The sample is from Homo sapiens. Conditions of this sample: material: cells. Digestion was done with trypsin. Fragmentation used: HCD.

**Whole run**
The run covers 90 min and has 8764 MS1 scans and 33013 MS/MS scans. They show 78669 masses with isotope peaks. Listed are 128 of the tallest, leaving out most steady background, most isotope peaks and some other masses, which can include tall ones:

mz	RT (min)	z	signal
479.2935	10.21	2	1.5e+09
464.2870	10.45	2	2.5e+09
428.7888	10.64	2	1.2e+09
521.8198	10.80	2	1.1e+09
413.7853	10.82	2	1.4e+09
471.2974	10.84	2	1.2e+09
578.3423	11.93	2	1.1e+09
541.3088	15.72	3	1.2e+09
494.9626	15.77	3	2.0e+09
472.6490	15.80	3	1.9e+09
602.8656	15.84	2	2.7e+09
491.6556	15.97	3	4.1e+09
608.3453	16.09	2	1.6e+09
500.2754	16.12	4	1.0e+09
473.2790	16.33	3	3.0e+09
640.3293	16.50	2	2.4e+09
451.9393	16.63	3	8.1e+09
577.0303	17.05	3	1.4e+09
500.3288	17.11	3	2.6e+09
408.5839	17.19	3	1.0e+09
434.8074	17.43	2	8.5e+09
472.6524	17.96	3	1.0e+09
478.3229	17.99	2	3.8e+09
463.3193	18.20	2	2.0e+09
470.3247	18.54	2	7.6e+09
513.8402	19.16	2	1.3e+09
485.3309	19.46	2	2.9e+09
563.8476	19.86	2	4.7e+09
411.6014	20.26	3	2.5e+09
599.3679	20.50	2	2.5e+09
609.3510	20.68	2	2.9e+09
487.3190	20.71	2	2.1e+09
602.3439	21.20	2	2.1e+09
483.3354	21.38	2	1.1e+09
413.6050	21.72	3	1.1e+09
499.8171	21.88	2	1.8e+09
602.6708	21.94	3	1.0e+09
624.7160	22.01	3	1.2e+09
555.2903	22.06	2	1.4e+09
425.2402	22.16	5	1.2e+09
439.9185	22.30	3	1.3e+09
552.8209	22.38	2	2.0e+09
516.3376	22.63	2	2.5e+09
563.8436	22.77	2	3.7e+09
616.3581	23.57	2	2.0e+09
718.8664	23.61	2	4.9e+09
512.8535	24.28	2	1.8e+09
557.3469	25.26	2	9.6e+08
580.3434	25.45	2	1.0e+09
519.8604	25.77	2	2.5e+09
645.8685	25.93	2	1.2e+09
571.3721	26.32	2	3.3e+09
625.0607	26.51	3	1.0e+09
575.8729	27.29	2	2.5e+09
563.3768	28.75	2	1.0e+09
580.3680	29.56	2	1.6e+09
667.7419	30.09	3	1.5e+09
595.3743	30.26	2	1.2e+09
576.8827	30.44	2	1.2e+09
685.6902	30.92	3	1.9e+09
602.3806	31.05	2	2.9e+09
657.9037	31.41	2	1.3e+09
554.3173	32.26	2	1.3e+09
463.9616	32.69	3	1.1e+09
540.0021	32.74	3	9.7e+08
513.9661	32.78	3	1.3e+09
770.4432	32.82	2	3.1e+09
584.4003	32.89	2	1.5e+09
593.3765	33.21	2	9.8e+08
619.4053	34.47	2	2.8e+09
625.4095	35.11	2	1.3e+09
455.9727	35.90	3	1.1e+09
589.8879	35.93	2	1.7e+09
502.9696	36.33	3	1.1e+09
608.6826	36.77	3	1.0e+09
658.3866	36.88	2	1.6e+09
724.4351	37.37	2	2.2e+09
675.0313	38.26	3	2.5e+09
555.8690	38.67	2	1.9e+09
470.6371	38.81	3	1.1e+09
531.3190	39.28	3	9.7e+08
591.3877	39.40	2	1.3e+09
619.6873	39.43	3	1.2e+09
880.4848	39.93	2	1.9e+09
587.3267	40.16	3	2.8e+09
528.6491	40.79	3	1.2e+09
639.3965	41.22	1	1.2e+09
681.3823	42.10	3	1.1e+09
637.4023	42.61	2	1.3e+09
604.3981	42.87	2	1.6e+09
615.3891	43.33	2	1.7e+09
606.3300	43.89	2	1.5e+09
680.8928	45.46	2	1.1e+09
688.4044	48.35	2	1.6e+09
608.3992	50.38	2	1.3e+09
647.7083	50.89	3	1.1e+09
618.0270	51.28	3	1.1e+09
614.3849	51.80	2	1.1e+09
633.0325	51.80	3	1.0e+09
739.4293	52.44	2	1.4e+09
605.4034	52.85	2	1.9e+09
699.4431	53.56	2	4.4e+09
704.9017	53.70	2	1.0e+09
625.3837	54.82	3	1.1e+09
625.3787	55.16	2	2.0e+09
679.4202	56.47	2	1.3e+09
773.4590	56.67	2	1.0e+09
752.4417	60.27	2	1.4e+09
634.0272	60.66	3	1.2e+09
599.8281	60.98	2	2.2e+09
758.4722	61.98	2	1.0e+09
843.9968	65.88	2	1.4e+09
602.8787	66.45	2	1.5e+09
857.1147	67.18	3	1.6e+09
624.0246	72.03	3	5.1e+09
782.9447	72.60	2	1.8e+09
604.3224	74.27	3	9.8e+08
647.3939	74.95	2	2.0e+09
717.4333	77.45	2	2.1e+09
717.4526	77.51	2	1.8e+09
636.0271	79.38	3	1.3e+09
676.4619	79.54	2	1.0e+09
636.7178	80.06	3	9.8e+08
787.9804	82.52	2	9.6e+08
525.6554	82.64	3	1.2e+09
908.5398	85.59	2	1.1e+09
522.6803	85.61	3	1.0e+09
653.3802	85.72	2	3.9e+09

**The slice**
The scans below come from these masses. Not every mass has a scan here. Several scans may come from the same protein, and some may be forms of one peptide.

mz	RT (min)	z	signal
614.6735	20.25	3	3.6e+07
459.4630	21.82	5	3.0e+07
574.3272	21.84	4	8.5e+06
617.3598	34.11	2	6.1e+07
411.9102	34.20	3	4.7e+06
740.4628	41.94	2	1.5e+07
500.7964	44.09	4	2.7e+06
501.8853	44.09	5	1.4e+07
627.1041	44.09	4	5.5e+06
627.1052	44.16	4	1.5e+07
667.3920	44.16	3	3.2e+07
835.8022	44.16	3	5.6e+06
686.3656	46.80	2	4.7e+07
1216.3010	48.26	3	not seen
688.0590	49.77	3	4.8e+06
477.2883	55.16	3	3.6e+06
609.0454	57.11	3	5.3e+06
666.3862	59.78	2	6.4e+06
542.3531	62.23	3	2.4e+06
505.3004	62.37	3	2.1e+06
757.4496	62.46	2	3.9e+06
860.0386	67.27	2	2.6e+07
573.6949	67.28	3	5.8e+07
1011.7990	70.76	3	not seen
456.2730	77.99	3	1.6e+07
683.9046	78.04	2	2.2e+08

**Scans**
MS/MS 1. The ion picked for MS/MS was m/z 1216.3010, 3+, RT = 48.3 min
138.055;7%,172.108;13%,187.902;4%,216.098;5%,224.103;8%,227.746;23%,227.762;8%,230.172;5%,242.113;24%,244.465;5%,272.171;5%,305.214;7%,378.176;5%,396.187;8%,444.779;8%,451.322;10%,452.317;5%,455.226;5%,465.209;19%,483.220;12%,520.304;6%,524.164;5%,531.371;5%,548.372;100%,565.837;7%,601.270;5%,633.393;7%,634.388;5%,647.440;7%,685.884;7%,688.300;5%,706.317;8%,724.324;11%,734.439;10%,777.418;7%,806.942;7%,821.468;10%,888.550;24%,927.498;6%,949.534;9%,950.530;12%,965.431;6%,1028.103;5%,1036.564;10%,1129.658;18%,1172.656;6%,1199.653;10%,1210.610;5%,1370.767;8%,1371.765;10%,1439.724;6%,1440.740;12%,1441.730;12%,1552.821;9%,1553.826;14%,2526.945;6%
Peptide: [TMTpro]-TNLTSQSSTTNLPGSPGSPGSPGSPGSPGSVPK[TMTpro] as its M+1 isotope (confidence 0.70); else [TMTpro]-TNLTSQSSTTN[Deamidated]LPGSPGSPGSPGSPGSPGSVPK[TMTpro] (confidence 0.15)
From: Serine/threonine-protein phosphatase 4 regulatory subunit 3A (PPP4R3A, Q6IN85)
Matched peaks (best match): y1 at 451.32, y2 at 548.37, y3 at 647.44, y6 at 888.55, y6++ at 444.78, y9 at 1129.66, y12 at 1370.77, y12++ at 685.88, b2 at 520.30, b3 at 633.39, b4 at 734.44, b5 at 821.47, b6 at 949.53, b7 at 1036.56, b11 at 1439.72, b12 at 1552.82, y10-NH3 at 1199.65, SQ internal at 216.10, PGS-H2O internal at 224.10, PGS internal at 242.11, PGSPG internal at 396.19, PGSPGS internal at 483.22, intact tag at 305.21, b6 isotope at 950.53, y12 isotope at 1371.77, b11 isotope at 1440.74, b11 2nd isotope at 1441.73, b12 isotope at 1553.83

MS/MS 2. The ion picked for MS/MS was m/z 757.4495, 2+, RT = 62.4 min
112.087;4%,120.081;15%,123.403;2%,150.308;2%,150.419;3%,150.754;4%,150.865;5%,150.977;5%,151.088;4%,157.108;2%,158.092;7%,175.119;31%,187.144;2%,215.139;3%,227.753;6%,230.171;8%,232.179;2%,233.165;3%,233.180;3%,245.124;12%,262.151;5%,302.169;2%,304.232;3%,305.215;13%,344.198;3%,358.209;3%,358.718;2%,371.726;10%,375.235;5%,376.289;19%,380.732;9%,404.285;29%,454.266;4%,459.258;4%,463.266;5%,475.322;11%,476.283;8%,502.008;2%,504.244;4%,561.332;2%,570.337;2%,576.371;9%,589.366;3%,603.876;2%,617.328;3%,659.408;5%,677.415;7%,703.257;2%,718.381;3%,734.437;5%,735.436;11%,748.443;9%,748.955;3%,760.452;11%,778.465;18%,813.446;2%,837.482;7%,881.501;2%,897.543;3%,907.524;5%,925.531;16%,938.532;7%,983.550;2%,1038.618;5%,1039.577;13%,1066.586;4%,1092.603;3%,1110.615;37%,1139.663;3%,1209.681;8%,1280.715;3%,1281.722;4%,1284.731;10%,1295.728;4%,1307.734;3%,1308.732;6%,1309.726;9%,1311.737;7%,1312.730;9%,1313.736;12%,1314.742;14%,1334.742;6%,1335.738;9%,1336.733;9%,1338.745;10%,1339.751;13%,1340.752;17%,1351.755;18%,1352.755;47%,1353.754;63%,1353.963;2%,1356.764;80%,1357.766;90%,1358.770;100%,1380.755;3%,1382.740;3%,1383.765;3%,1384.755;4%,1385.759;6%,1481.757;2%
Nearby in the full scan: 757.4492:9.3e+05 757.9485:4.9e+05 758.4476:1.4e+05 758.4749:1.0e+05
Peptide: [TMTpro]-VATTTFITLSR (confidence 0.99)
From: Transport and Golgi organization protein 6 homolog (TANGO6, Q9C0B7)
Matched peaks: y1 at 175.12, y2 at 262.15, y3 at 375.24, y4 at 476.28, y5 at 589.37, y7 at 837.48, y8 at 938.53, y9 at 1039.58, y10 at 1110.62, b1 at 404.29, b2 at 475.32, b3 at 576.37, b4 at 677.42, b5 at 778.47, b6 at 925.53, b7 at 1038.62, b8 at 1139.66, y1-H2O at 157.11, y1-NH3 at 158.09, y2-NH3 at 245.12, y3-NH3 at 358.21, y4-NH3 at 459.26, y10-H2O at 1092.60, b4-H2O at 659.41, b5-H2O at 760.45, b6-H2O at 907.52, a1 at 376.29, a6 at 897.54, precursor-H2O++ at 748.44, TLS internal at 302.17, Imm-R-NH3 at 112.09, Imm-F at 120.08, intact tag at 305.22

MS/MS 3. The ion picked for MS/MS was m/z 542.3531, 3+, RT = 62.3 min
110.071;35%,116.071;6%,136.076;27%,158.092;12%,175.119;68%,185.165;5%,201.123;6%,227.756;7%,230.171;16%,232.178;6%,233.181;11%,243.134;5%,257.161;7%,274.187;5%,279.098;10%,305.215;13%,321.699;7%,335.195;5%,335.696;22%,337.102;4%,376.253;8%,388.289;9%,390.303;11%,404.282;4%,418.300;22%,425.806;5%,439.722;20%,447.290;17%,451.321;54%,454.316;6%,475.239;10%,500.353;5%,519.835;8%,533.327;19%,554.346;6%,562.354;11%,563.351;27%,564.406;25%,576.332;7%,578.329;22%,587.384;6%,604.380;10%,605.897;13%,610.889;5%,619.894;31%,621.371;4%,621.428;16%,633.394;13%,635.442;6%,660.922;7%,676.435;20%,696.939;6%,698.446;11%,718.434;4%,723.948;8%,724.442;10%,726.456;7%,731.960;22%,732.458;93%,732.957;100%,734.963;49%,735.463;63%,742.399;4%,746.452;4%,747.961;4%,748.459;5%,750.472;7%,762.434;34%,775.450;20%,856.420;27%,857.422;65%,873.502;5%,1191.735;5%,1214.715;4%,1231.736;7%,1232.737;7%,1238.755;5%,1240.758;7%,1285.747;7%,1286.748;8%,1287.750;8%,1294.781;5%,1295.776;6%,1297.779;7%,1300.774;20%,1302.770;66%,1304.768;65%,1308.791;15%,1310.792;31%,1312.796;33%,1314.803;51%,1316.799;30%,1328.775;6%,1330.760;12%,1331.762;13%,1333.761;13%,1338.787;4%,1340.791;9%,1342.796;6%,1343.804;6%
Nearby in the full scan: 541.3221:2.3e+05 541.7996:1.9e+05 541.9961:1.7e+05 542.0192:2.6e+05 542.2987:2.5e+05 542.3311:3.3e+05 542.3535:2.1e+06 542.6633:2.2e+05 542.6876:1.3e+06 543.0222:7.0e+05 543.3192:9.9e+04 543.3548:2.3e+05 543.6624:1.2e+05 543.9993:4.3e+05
Peptide: [TMTpro]-LK[TMTpro]GMSLLVR (confidence 0.99)
From: Serine/threonine-protein phosphatase 4 regulatory subunit 3A (PPP4R3A, Q6IN85) (or a close relative)
Matched peaks: y1 at 175.12, y2 at 274.19, y4 at 500.35, y5 at 587.38, y6 at 718.43, y7 at 775.45, y8++ at 604.38, b1 at 418.30, b2++ at 425.81, b3++ at 454.32, b4++ at 519.84, b5++ at 563.35, b6++ at 619.89, b7++ at 676.44, y1-NH3 at 158.09, y2-NH3 at 257.16, b5-H2O++ at 554.35, b6-H2O++ at 610.89, a1 at 390.30, intact tag at 305.22

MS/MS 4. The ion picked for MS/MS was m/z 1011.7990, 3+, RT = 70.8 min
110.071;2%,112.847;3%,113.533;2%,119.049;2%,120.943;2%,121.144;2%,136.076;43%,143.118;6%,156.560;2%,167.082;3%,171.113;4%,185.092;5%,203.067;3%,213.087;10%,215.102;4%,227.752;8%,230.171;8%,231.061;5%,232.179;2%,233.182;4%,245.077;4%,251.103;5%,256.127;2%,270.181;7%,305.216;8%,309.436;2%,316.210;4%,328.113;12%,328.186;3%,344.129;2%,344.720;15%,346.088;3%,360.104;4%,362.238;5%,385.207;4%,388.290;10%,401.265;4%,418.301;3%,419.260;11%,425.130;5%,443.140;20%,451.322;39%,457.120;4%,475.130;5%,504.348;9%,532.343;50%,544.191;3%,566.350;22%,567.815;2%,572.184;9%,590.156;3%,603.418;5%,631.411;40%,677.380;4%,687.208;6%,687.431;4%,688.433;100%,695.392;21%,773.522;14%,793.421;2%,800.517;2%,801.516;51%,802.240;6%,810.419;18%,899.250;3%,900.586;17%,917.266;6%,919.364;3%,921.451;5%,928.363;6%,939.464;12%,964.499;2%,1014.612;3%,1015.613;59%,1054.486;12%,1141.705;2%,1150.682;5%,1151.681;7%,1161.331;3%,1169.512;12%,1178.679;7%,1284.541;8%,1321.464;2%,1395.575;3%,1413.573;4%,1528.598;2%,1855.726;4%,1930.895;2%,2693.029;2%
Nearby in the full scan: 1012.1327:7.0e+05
Peptide: [TMTpro]-GGLVGLVDYPDDDEDDDEDEDK[TMTpro] (confidence 0.99)
From: Serine/threonine-protein phosphatase 4 regulatory subunit 3A (PPP4R3A, Q6IN85)
Matched peaks: y1 at 451.32, y2 at 566.35, y3 at 695.39, y4 at 810.42, y5 at 939.46, y6 at 1054.49, y7 at 1169.51, y8 at 1284.54, y9 at 1413.57, y10 at 1528.60, y13 at 1855.73, y13++ at 928.36, b1 at 362.24, b2 at 419.26, b3 at 532.34, b4 at 631.41, b5 at 688.43, b6 at 801.52, b7 at 900.59, b8 at 1015.61, b9 at 1178.68, y3-H2O at 677.38, y5-H2O at 921.45, y9-H2O at 1395.58, y13-H2O++ at 919.36, a3 at 504.35, a4 at 603.42, a6 at 773.52, a9 at 1150.68, GL-CO internal at 143.12, GL internal at 171.11, PD-CO internal at 185.09, DD-CO internal at 203.07, PD internal at 213.09, VD internal at 215.10, DD internal at 231.06, DE internal at 245.08, GLV internal at 270.18, PDD internal at 328.11, LVD internal at 328.19, DDD internal at 346.09, DDE internal at 360.10, GLVD internal at 385.21, PDDD internal at 443.14, DDDE internal at 475.13, PDDDE internal at 572.18, PDDDED internal at 687.21, Imm-Y at 136.08, intact tag at 305.22, a9 isotope at 1151.68

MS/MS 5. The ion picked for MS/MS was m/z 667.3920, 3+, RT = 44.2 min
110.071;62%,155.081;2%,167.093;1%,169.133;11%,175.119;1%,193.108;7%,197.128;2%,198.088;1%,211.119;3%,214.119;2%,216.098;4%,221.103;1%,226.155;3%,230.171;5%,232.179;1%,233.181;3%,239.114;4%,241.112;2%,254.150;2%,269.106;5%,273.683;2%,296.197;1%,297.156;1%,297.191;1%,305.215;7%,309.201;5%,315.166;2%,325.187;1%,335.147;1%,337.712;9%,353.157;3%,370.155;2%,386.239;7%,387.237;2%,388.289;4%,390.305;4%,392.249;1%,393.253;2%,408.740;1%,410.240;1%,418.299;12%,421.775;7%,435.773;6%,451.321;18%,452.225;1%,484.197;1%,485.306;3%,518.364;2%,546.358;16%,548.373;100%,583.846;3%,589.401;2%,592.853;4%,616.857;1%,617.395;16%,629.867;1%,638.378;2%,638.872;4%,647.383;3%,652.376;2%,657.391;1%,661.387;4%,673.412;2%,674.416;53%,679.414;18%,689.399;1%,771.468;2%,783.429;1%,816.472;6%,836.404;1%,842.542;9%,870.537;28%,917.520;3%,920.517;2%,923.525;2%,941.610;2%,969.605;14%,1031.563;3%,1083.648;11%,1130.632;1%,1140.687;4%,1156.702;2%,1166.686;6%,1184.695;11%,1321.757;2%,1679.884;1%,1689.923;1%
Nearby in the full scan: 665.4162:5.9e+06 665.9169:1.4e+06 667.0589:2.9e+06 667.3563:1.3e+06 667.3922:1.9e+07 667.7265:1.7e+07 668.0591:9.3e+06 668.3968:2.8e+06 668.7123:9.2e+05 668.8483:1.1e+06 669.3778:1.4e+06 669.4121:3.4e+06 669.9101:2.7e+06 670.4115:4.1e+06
Peptide: [TMTpro]-LQAGPVVNTHMPK[TMTpro] (confidence 0.99)
From: Splicing factor 3B subunit 4 (SF3B4, Q15427)
Matched peaks: y1 at 451.32, y2 at 548.37, y3 at 679.41, y4 at 816.47, y4++ at 408.74, y5 at 917.52, y6 at 1031.56, y7 at 1130.63, b1 at 418.30, b2 at 546.36, b3 at 617.40, b4 at 674.42, b5 at 771.47, b6 at 870.54, b7 at 969.61, b8 at 1083.65, b9 at 1184.70, b10 at 1321.76, b10++ at 661.39, y12-NH3++ at 783.43, b4-NH3 at 657.39, b9-H2O at 1166.69, b10-H2O++ at 652.38, a1 at 390.31, a2 at 518.36, a3 at 589.40, a6 at 842.54, a7 at 941.61, a9 at 1156.70, GP internal at 155.08, PV-CO internal at 169.13, PV internal at 197.13, NT-H2O internal at 198.09, TH-CO internal at 211.12, VN internal at 214.12, NT internal at 216.10, TH-H2O internal at 221.10, TH internal at 239.11, HM-CO internal at 241.11, GPV internal at 254.15, HM internal at 269.11, PVV internal at 296.20, VNT-H2O internal at 297.16, VNT internal at 315.17, AGPV internal at 325.19, NTH-H2O internal at 335.15, NTH internal at 353.16, THM internal at 370.16, PVVN internal at 410.24, VNTH internal at 452.23, NTHM internal at 484.20, Imm-H at 110.07, intact tag at 305.22

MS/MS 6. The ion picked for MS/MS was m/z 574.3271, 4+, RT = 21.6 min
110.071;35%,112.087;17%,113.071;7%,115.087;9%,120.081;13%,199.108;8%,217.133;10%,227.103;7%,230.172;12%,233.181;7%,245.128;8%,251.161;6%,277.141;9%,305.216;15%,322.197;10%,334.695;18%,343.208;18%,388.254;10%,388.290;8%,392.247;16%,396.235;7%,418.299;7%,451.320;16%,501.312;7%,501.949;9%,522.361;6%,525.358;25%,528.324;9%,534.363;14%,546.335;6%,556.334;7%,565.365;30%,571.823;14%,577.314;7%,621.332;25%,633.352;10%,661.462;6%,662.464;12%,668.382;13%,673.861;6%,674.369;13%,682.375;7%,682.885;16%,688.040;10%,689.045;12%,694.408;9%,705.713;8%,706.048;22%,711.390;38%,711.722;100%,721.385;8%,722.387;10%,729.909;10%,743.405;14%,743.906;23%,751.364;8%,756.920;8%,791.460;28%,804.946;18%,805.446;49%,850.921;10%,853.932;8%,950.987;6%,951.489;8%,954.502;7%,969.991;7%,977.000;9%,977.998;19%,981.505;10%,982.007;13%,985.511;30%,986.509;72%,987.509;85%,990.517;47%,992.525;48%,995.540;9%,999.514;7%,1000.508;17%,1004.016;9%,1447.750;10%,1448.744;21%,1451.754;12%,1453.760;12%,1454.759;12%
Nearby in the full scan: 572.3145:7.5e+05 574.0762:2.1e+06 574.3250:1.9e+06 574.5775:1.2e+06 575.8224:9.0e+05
Peptide: [TMTpro]-SHRPFVNFGRPEGGK[TMTpro] as its M+1 isotope (confidence 0.99)
From: RNA-binding protein 12B (RBM12B, Q8IXT5)
Matched peaks: y1 at 451.32, y3 at 565.37, y4 at 694.41, y5 at 791.46, y5++ at 396.24, y9++ at 633.35, y10++ at 682.89, y12++ at 804.95, b1 at 392.25, b3++ at 343.21, b7++ at 571.82, y10-NH3++ at 674.37, b3-NH3 at 668.38, b3-NH3++ at 334.70, b10-NH3++ at 743.41, a2 at 501.31, Imm-H at 110.07, Imm-R-NH3 at 112.09, Imm-F at 120.08, intact tag at 305.22, b10-NH3++ isotope at 743.91, y12++ isotope at 805.45

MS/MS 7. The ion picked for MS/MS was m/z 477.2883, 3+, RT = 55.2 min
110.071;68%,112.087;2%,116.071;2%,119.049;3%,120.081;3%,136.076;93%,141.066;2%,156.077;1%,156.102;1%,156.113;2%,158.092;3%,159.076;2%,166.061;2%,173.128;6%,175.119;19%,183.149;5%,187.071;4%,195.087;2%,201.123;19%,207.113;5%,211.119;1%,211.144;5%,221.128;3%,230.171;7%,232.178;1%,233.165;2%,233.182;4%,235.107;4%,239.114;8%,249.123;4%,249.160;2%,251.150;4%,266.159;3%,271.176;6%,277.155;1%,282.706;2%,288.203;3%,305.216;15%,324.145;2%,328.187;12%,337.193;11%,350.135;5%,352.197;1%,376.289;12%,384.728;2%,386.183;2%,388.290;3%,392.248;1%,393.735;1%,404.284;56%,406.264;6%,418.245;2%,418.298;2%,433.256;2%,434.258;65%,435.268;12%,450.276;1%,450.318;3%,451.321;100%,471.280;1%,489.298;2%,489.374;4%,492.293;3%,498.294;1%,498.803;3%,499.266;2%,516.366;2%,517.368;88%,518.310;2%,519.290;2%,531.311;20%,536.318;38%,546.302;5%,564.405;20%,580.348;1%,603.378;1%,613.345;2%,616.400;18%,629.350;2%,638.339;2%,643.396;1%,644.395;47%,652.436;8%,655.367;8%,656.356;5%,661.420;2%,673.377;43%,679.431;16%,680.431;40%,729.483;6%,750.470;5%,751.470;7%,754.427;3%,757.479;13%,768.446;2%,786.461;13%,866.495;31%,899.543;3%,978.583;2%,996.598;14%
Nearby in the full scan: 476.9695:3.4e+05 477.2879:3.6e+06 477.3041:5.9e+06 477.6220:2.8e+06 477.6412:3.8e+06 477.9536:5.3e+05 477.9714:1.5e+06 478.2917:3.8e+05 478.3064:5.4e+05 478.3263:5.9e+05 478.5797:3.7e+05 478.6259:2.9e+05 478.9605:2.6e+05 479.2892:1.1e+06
Peptide: [TMTpro]-EPLIHTFLR (confidence 0.99)
From: Transport and Golgi organization protein 6 homolog (TANGO6, Q9C0B7)
Matched peaks: y1 at 175.12, y2 at 288.20, y3 at 435.27, y4 at 536.32, y5 at 673.38, y5++ at 337.19, y6 at 786.46, y6++ at 393.74, y7 at 899.54, y7++ at 450.28, y8 at 996.60, y8++ at 498.80, b1 at 434.26, b2 at 531.31, b3 at 644.40, b4 at 757.48, b6++ at 498.29, y1-NH3 at 158.09, y2-NH3 at 271.18, y3-NH3 at 418.25, y4-H2O at 518.31, y4-NH3 at 519.29, y5-H2O at 655.37, y5-NH3 at 656.36, y5-H2O++ at 328.19, y6-H2O at 768.45, y6-H2O++ at 384.73, y8-H2O at 978.58, a1 at 406.26, a3 at 616.40, a4 at 729.48, precursor-H2O+++ at 471.28, PL-CO internal at 183.15, HT-CO internal at 211.12, PL internal at 211.14, TF-CO internal at 221.13, HT internal at 239.11, TF internal at 249.12, IH internal at 251.15, IHT internal at 352.20, HTF internal at 386.18, IHTF internal at 499.27, Imm-H at 110.07, Imm-R-NH3 at 112.09, Imm-F at 120.08, intact tag at 305.22

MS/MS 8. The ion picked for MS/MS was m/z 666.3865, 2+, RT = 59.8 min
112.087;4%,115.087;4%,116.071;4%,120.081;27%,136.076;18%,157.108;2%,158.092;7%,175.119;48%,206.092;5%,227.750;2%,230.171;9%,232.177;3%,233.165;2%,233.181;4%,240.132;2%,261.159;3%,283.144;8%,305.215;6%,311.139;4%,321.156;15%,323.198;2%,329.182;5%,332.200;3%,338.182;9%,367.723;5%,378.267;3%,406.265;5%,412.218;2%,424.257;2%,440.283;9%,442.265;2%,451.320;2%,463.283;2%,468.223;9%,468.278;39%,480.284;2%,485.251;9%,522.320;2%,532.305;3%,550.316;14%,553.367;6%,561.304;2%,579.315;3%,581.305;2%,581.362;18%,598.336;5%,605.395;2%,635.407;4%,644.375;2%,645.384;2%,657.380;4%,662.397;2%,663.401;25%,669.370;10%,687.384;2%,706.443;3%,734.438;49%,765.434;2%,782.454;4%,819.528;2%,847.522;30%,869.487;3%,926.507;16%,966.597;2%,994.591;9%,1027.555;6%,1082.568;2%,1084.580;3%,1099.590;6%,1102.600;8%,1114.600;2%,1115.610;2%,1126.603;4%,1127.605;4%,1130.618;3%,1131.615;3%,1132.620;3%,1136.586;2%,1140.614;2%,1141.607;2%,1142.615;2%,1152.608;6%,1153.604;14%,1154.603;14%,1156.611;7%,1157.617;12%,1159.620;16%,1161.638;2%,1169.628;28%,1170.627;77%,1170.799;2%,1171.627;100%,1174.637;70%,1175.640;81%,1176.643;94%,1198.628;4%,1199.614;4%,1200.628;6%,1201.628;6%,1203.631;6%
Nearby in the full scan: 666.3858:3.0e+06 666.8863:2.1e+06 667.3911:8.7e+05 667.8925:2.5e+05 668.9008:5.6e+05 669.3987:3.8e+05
Peptide: [TMTpro]-TGSLALFYR (confidence 0.99)
From: Retinoblastoma-like protein 1 (RBL1, P28749)
Matched peaks: y1 at 175.12, y2 at 338.18, y3 at 485.25, y4 at 598.34, y5 at 669.37, y6 at 782.45, y7 at 869.49, y8 at 926.51, b1 at 406.27, b2 at 463.28, b3 at 550.32, b4 at 663.40, b5 at 734.44, b6 at 847.52, b7 at 994.59, y1-H2O at 157.11, y1-NH3 at 158.09, y2-NH3 at 321.16, y3-NH3 at 468.22, y4-NH3 at 581.31, y6-NH3 at 765.43, b3-H2O at 532.31, b4-H2O at 645.38, a1 at 378.27, a3 at 522.32, a4 at 635.41, a5 at 706.44, a6 at 819.53, a7 at 966.60, precursor-H2O++ at 657.38, GSLA internal at 329.18, Imm-R-NH3 at 112.09, Imm-F at 120.08, Imm-Y at 136.08, intact tag at 305.22

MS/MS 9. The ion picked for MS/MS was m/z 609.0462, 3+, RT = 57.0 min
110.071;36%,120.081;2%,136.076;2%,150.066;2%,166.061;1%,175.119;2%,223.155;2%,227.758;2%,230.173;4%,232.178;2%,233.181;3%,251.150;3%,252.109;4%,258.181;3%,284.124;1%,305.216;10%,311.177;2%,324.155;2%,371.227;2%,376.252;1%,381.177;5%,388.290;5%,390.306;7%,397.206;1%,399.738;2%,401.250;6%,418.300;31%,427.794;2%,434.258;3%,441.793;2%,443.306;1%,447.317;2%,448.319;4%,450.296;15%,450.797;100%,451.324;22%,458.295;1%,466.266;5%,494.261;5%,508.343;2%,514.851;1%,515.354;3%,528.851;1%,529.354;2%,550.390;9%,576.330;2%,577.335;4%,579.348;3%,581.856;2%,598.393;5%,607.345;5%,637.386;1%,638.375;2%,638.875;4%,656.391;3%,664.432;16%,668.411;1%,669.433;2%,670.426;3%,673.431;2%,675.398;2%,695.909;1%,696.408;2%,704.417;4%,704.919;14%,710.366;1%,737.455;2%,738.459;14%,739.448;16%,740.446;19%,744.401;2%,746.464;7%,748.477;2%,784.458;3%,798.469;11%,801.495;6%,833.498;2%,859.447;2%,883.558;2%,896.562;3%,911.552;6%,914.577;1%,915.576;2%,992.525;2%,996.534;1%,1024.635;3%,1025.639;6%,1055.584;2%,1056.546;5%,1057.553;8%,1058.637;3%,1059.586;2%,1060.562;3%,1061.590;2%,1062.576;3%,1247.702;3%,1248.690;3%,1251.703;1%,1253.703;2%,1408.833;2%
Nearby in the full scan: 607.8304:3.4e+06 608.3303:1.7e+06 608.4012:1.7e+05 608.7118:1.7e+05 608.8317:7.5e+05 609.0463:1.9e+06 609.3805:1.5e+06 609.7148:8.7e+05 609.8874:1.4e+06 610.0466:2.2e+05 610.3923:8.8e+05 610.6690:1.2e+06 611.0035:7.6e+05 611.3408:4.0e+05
Peptide: [TMTpro]-LPPEGILHNVK[TMTpro] (confidence 0.99)
From: Intermembrane lipid transfer protein VPS13D (VPS13D, Q5THJ4)
Matched peaks: y1 at 451.32, y2 at 550.39, y3 at 664.43, y4 at 801.50, y4++ at 401.25, y5 at 914.58, y10++ at 704.42, b1 at 418.30, b2 at 515.35, b5 at 798.47, b6 at 911.55, b7 at 1024.64, b9++ at 638.38, y4-NH3 at 784.46, y10-NH3++ at 695.91, a1 at 390.31, a6 at 883.56, PEG internal at 284.12, PPE internal at 324.16, PPEG internal at 381.18, PEGI internal at 397.21, PPEGI internal at 494.26, PPEGIL internal at 607.35, Imm-H at 110.07, intact tag at 305.22, y10-NH3++ isotope at 696.41

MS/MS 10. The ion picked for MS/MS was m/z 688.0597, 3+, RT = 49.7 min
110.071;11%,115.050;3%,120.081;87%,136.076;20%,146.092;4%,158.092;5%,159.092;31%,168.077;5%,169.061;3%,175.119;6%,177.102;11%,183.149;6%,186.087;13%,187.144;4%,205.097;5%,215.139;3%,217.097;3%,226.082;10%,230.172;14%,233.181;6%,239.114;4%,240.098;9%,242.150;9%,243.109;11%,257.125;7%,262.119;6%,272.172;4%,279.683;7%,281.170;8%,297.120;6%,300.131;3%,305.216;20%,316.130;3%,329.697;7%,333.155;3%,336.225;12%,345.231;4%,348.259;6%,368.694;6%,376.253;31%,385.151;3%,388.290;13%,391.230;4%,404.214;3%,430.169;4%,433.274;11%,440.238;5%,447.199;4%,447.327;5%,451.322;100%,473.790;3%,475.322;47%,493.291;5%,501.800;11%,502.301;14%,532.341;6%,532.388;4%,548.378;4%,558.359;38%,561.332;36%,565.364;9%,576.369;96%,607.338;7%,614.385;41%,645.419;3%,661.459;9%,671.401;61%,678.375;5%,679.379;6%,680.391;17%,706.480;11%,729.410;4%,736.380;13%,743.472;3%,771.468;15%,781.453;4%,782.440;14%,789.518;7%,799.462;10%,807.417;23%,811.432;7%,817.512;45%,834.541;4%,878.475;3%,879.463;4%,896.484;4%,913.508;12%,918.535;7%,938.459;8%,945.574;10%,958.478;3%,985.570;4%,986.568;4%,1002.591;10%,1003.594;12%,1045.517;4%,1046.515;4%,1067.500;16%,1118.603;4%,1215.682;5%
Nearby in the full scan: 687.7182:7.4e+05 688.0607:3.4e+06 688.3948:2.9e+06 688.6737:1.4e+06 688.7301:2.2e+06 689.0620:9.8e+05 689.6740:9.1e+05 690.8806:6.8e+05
Peptide: [TMTpro]-AVTLQQGFNQGYK[TMTpro] (confidence 0.99)
From: Protein YAE1 homolog (YAE1, Q9NRH1)
Matched peaks: y1 at 451.32, y2 at 614.39, y3 at 671.40, y4 at 799.46, y5 at 913.51, b1 at 376.25, b2 at 475.32, b3 at 576.37, b5 at 817.51, b6 at 945.57, b7 at 1002.59, y4-H2O at 781.45, y4-NH3 at 782.44, y5-NH3 at 896.48, b3-H2O at 558.36, b7-NH3 at 985.57, a1 at 348.26, a2 at 447.33, a3 at 548.38, a5 at 789.52, QG-CO internal at 158.09, GF-CO internal at 177.10, QG internal at 186.09, TL-CO internal at 187.14, GF internal at 205.10, TL internal at 215.14, LQ internal at 242.15, NQ internal at 243.11, QQ internal at 257.13, FN internal at 262.12, NQG internal at 300.13, QGF internal at 333.16, QGFN internal at 447.20, Imm-F at 120.08, Imm-Y at 136.08, intact tag at 305.22, b7-NH3 isotope at 986.57, b7 isotope at 1003.59

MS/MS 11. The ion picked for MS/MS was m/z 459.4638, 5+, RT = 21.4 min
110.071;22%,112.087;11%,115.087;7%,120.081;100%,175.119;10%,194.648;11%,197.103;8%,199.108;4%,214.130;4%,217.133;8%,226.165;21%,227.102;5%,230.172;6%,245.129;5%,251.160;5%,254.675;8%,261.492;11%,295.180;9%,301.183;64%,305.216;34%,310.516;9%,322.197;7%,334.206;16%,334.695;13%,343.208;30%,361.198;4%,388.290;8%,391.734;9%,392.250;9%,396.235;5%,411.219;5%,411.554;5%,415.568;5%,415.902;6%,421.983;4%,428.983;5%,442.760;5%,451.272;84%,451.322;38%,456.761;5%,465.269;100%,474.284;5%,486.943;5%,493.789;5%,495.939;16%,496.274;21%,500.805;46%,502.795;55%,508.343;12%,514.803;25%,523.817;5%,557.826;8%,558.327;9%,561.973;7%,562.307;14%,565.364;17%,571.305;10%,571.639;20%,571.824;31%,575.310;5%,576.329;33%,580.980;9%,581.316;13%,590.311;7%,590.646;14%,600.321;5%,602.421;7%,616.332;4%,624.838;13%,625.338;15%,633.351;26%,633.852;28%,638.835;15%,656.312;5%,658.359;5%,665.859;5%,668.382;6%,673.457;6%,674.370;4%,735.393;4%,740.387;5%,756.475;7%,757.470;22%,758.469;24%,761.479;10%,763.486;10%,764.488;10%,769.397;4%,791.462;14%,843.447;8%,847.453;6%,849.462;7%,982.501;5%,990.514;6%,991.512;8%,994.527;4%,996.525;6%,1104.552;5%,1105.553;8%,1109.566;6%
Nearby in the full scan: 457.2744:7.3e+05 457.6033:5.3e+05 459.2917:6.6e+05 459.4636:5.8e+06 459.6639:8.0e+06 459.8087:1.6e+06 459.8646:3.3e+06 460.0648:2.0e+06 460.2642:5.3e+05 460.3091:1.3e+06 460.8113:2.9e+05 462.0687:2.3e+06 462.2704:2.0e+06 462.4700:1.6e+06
Peptide: [TMTpro]-SHRPFVNFGRPEGGK[TMTpro] (confidence 0.99)
From: RNA-binding protein 12B (RBM12B, Q8IXT5)
Matched peaks: y1 at 451.32, y1++ at 226.17, y2 at 508.34, y2++ at 254.68, y3 at 565.36, y5 at 791.46, y5++ at 396.24, y6++ at 474.28, y7++ at 502.80, y8++ at 576.33, y9++ at 633.35, b1 at 392.25, b3++ at 343.21, b4++ at 391.73, b4+++ at 261.49, b5++ at 465.27, b5+++ at 310.52, b6++ at 514.80, b7++ at 571.82, y7-H2O++ at 493.79, y9-NH3++ at 624.84, y10-NH3++ at 674.37, b3-NH3 at 668.38, b3-H2O++ at 334.21, b3-NH3++ at 334.70, PE-CO internal at 199.11, GR internal at 214.13, PF-CO internal at 217.13, PE internal at 227.10, PF internal at 245.13, FGR internal at 361.20, Imm-H at 110.07, Imm-R-NH3 at 112.09, Imm-F at 120.08, intact tag at 305.22, y9-NH3++ isotope at 625.34, y9++ isotope at 633.85

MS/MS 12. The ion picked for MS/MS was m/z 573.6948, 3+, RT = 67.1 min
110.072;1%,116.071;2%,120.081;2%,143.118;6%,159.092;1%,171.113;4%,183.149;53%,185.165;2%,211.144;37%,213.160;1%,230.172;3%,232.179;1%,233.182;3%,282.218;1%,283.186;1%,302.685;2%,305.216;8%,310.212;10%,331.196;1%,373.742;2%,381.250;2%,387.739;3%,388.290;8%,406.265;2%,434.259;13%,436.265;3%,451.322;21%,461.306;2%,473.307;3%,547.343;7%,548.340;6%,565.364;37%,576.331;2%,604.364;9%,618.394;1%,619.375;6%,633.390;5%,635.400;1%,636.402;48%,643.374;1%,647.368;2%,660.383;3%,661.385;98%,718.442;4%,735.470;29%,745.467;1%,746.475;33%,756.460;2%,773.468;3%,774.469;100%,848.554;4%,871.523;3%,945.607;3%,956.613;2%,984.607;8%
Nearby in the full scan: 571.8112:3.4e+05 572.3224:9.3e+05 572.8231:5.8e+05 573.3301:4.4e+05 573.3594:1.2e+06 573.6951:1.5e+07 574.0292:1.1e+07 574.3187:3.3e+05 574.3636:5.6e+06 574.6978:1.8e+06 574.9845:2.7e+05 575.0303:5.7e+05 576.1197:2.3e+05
Peptide: [TMTpro]-ELGGIPIVANK[TMTpro] (confidence 0.99)
From: Armadillo repeat-containing protein 10 (ARMC10, Q8N2F6)
Matched peaks: y1 at 451.32, y2 at 565.36, y2++ at 283.19, y3 at 636.40, y4 at 735.47, y5 at 848.55, y6 at 945.61, y6++ at 473.31, b1 at 434.26, b2 at 547.34, b3 at 604.36, b4 at 661.39, b5 at 774.47, b6 at 871.52, b7 at 984.61, y2-NH3 at 548.34, y3-H2O at 618.39, y3-NH3 at 619.38, y4-NH3 at 718.44, b4-H2O at 643.37, b5-H2O at 756.46, a1 at 406.27, a4 at 633.39, a5 at 746.48, a7 at 956.61, LG-CO internal at 143.12, LG internal at 171.11, IP-CO internal at 183.15, IV-CO internal at 185.17, IP internal at 211.14, IV internal at 213.16, PIV internal at 310.21, GIPI internal at 381.25, intact tag at 305.22

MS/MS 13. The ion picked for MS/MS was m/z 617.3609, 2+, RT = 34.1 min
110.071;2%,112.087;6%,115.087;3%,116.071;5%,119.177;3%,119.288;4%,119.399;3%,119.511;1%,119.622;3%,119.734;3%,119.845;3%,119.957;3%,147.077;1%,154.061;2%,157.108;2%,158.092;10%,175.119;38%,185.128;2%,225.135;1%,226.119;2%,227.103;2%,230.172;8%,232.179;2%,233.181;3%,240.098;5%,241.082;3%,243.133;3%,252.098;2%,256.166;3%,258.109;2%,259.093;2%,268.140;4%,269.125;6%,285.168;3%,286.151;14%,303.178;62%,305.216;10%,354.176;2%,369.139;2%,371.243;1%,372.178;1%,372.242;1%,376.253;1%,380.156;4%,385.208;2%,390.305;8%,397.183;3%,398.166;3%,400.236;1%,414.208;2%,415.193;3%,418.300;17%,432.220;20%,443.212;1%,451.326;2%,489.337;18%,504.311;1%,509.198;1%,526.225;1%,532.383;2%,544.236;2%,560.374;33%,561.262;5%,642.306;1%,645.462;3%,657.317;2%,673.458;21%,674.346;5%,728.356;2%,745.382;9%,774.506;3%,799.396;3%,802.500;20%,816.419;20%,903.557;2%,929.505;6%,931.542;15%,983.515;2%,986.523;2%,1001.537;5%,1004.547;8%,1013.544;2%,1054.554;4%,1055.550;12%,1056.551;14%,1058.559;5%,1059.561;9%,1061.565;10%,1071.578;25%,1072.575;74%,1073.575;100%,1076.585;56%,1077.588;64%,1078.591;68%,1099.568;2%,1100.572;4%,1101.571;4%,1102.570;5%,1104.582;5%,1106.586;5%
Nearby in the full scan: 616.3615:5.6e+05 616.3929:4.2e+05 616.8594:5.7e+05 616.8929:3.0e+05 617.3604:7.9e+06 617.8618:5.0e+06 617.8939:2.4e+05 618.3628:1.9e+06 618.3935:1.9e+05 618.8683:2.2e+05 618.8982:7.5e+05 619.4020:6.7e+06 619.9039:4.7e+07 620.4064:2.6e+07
Peptide: [TMTpro]-LAALEEQR (confidence 0.99)
From: Pescadillo homolog (PES1, O00541)
Matched peaks: y1 at 175.12, y2 at 303.18, y3 at 432.22, y4 at 561.26, y5 at 674.35, y6 at 745.38, y7 at 816.42, b1 at 418.30, b2 at 489.34, b3 at 560.37, b4 at 673.46, b5 at 802.50, b6 at 931.54, y1-H2O at 157.11, y1-NH3 at 158.09, y2-H2O at 285.17, y2-NH3 at 286.15, y3-H2O at 414.21, y3-NH3 at 415.19, y4-NH3 at 544.24, y5-NH3 at 657.32, y6-NH3 at 728.36, y7-NH3 at 799.40, a1 at 390.31, a3 at 532.38, a4 at 645.46, a5 at 774.51, AAL internal at 256.17, LEE internal at 372.18, AALE internal at 385.21, ALEE internal at 443.21, Imm-R-NH3 at 112.09, intact tag at 305.22

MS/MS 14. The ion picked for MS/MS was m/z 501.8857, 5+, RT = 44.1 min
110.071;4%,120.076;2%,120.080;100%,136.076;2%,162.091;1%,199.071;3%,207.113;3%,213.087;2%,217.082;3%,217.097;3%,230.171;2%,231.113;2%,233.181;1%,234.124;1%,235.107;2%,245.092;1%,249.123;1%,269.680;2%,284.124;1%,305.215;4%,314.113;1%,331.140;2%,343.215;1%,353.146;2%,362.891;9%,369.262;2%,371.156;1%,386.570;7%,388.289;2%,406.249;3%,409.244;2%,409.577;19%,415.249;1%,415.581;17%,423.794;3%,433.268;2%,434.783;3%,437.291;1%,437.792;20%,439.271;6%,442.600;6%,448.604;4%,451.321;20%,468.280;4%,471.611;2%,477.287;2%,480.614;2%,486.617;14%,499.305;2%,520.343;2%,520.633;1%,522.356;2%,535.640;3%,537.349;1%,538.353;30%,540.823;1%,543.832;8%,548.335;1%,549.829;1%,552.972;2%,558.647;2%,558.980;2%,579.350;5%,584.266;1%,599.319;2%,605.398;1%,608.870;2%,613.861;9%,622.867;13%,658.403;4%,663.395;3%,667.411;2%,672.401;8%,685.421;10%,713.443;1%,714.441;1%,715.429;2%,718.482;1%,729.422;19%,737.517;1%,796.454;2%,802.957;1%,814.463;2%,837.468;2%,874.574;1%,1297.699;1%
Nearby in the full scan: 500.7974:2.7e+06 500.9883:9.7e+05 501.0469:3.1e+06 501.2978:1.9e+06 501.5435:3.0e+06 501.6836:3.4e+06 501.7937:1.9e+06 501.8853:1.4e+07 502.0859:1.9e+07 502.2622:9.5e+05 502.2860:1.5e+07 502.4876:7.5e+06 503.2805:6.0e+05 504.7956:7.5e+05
Peptide: [TMTpro]-K[TMTpro]HPDASVNFSEFSK[TMTpro] (confidence 0.99)
From: High mobility group protein B1 (HMGB1, P09429)
Matched peaks: y1 at 451.32, y2 at 538.35, y2++ at 269.68, y3 at 685.42, y3++ at 343.22, y4 at 814.46, b1 at 737.52, b1++ at 369.26, b2 at 874.57, b2++ at 437.79, b4++ at 543.83, b4+++ at 362.89, b5++ at 579.35, b5+++ at 386.57, b6++ at 622.87, b6+++ at 415.58, b7++ at 672.40, b7+++ at 448.60, b8++ at 729.42, b8+++ at 486.62, b9++ at 802.96, b9+++ at 535.64, y2-H2O at 520.34, y3-H2O at 667.41, y4-H2O at 796.45, b6-H2O++ at 613.86, b7-H2O++ at 663.40, b10-H2O++ at 837.47, SE-H2O internal at 199.07, FS-CO internal at 207.11, PD internal at 213.09, SE internal at 217.08, FS-H2O internal at 217.10, FS internal at 235.11, PDA internal at 284.12, PDAS internal at 371.16, PDASVN internal at 584.27, Imm-H at 110.07, Imm-F at 120.08, intact tag at 305.22

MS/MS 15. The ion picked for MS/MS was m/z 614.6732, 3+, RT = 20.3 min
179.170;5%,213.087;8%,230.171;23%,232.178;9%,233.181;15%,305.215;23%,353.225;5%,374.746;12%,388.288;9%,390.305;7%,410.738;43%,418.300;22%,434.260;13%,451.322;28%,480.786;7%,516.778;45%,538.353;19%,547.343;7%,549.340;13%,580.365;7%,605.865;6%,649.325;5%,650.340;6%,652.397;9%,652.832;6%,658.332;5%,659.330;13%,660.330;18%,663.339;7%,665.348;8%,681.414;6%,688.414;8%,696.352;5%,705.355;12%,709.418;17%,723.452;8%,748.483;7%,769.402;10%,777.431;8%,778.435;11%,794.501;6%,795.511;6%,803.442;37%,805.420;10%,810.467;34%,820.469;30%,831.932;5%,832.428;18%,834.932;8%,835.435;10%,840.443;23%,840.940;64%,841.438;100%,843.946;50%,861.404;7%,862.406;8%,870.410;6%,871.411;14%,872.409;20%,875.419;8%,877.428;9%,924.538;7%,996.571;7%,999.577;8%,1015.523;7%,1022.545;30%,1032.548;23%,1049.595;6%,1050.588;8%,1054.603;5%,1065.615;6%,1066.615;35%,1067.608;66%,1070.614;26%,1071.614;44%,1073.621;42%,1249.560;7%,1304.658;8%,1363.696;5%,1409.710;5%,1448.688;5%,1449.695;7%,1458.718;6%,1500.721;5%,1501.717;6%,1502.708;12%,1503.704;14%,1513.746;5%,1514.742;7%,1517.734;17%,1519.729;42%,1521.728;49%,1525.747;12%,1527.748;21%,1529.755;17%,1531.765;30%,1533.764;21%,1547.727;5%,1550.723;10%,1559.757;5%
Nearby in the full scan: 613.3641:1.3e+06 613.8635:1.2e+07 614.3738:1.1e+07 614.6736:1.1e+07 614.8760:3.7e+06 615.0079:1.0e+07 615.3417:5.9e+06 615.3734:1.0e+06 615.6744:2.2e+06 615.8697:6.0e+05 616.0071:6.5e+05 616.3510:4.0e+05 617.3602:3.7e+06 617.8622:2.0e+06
Peptide: [TMTpro]-IMRDPDTGNSK[TMTpro] (confidence 0.99)
From: Splicing factor 3B subunit 4 (SF3B4, Q15427)
Matched peaks: y1 at 451.32, y2 at 538.35, y3 at 652.40, y4 at 709.42, y5 at 810.47, y7 at 1022.55, b1 at 418.30, b2 at 549.34, b3++ at 353.23, b4 at 820.47, b4++ at 410.74, b6 at 1032.55, b6++ at 516.78, b9 at 1304.66, b9++ at 652.83, b10++ at 696.35, b3-NH3 at 688.41, b4-NH3 at 803.44, b6-NH3 at 1015.52, a1 at 390.31, intact tag at 305.22

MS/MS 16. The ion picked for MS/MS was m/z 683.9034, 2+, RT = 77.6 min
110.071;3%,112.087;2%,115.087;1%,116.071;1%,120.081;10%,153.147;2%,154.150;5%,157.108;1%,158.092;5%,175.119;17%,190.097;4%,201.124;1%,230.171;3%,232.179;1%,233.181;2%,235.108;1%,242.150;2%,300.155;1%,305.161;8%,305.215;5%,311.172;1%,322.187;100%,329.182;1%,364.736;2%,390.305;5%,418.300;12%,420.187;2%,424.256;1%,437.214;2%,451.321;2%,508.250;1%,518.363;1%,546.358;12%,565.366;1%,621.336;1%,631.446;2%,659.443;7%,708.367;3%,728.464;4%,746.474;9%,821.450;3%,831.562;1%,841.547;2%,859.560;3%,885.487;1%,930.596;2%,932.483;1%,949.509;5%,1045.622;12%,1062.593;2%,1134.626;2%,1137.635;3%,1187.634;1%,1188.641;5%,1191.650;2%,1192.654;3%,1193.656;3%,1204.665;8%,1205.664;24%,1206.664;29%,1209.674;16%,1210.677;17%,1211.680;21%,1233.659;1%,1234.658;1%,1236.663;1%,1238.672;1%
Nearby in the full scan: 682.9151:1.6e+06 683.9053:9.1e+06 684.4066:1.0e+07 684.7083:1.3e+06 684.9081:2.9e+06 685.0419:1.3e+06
Peptide: [TMTpro]-LQLSLADFR (confidence 0.99)
From: Pescadillo homolog (PES1, O00541)
Matched peaks: y1 at 175.12, y2 at 322.19, y3 at 437.21, y4 at 508.25, y5 at 621.34, y5++ at 311.17, y6 at 708.37, y7 at 821.45, y8 at 949.51, b1 at 418.30, b2 at 546.36, b3 at 659.44, b4 at 746.47, b5 at 859.56, b6 at 930.60, b7 at 1045.62, y1-H2O at 157.11, y1-NH3 at 158.09, y2-NH3 at 305.16, y3-NH3 at 420.19, y8-NH3 at 932.48, b4-H2O at 728.46, b5-H2O at 841.55, a1 at 390.31, a2 at 518.36, a3 at 631.45, a5 at 831.56, LS internal at 201.12, QL internal at 242.15, LAD internal at 300.16, QLS internal at 329.18, Imm-R-NH3 at 112.09, Imm-F at 120.08, intact tag at 305.22

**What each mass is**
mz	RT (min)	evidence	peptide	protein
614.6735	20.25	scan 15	[TMTpro]-IMRDPDTGNSK[TMTpro]	SF3B4
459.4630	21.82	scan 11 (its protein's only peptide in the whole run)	[TMTpro]-SHRPFVNFGRPEGGK[TMTpro]	RBM12B (rests on one peptide)
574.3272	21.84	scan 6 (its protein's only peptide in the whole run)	[TMTpro]-SHRPFVNFGRPEGGK[TMTpro] as its M+1 isotope	RBM12B (rests on one peptide)
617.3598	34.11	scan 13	[TMTpro]-LAALEEQR	PES1
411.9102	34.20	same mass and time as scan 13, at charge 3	[TMTpro]-LAALEEQR	PES1
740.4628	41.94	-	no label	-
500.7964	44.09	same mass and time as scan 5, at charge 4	[TMTpro]-LQAGPVVNTHMPK[TMTpro]	SF3B4
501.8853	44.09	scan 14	[TMTpro]-K[TMTpro]HPDASVNFSEFSK[TMTpro]	HMGB1
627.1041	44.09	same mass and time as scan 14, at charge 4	[TMTpro]-K[TMTpro]HPDASVNFSEFSK[TMTpro]	HMGB1
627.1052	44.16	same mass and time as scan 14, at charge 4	[TMTpro]-K[TMTpro]HPDASVNFSEFSK[TMTpro]	HMGB1
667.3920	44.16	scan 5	[TMTpro]-LQAGPVVNTHMPK[TMTpro]	SF3B4
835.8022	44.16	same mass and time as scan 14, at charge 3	[TMTpro]-K[TMTpro]HPDASVNFSEFSK[TMTpro]	HMGB1
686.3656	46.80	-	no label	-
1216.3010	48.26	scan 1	[TMTpro]-TNLTSQSSTTNLPGSPGSPGSPGSPGSPGSVPK[TMTpro] as its M+1 isotope (uncertain)	PPP4R3A
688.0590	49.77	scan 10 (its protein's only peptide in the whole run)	[TMTpro]-AVTLQQGFNQGYK[TMTpro]	YAE1 (rests on one peptide)
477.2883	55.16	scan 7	[TMTpro]-EPLIHTFLR	TANGO6
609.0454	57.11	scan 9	[TMTpro]-LPPEGILHNVK[TMTpro]	VPS13D
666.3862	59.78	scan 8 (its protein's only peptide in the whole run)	[TMTpro]-TGSLALFYR	RBL1 (rests on one peptide)
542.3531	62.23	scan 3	[TMTpro]-LK[TMTpro]GMSLLVR	PPP4R3A (or a close relative)
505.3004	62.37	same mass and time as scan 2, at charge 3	[TMTpro]-VATTTFITLSR	TANGO6
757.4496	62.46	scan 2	[TMTpro]-VATTTFITLSR	TANGO6
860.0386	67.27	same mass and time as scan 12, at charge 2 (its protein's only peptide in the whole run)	[TMTpro]-ELGGIPIVANK[TMTpro]	ARMC10 (rests on one peptide)
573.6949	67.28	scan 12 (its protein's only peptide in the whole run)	[TMTpro]-ELGGIPIVANK[TMTpro]	ARMC10 (rests on one peptide)
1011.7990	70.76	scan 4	[TMTpro]-GGLVGLVDYPDDDEDDDEDEDK[TMTpro]	PPP4R3A
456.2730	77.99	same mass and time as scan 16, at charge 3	[TMTpro]-LQLSLADFR	PES1
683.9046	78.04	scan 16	[TMTpro]-LQLSLADFR	PES1

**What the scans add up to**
- Scans 1, 3 and 4: 3 peptides of Serine/threonine-protein phosphatase 4 regulatory subunit 3A (PPP4R3A, Q6IN85). These scans cover residues 35-43, 754-786 and 798-819 of its 833 residues. 1 of the peptides could also come from a close relative.
- Scans 2 and 7: 2 peptides of Transport and Golgi organization protein 6 homolog (TANGO6, Q9C0B7). These scans cover residues 396-406 and 956-964 of its 1094 residues.
- Scans 5 and 15: 2 peptides of Splicing factor 3B subunit 4 (SF3B4, Q15427). These scans cover residues 34-46 and 132-142 of its 424 residues.
- Scans 13 and 16: 2 peptides of Pescadillo homolog (PES1, O00541). These scans cover residues 27-35 and 496-503 of its 588 residues.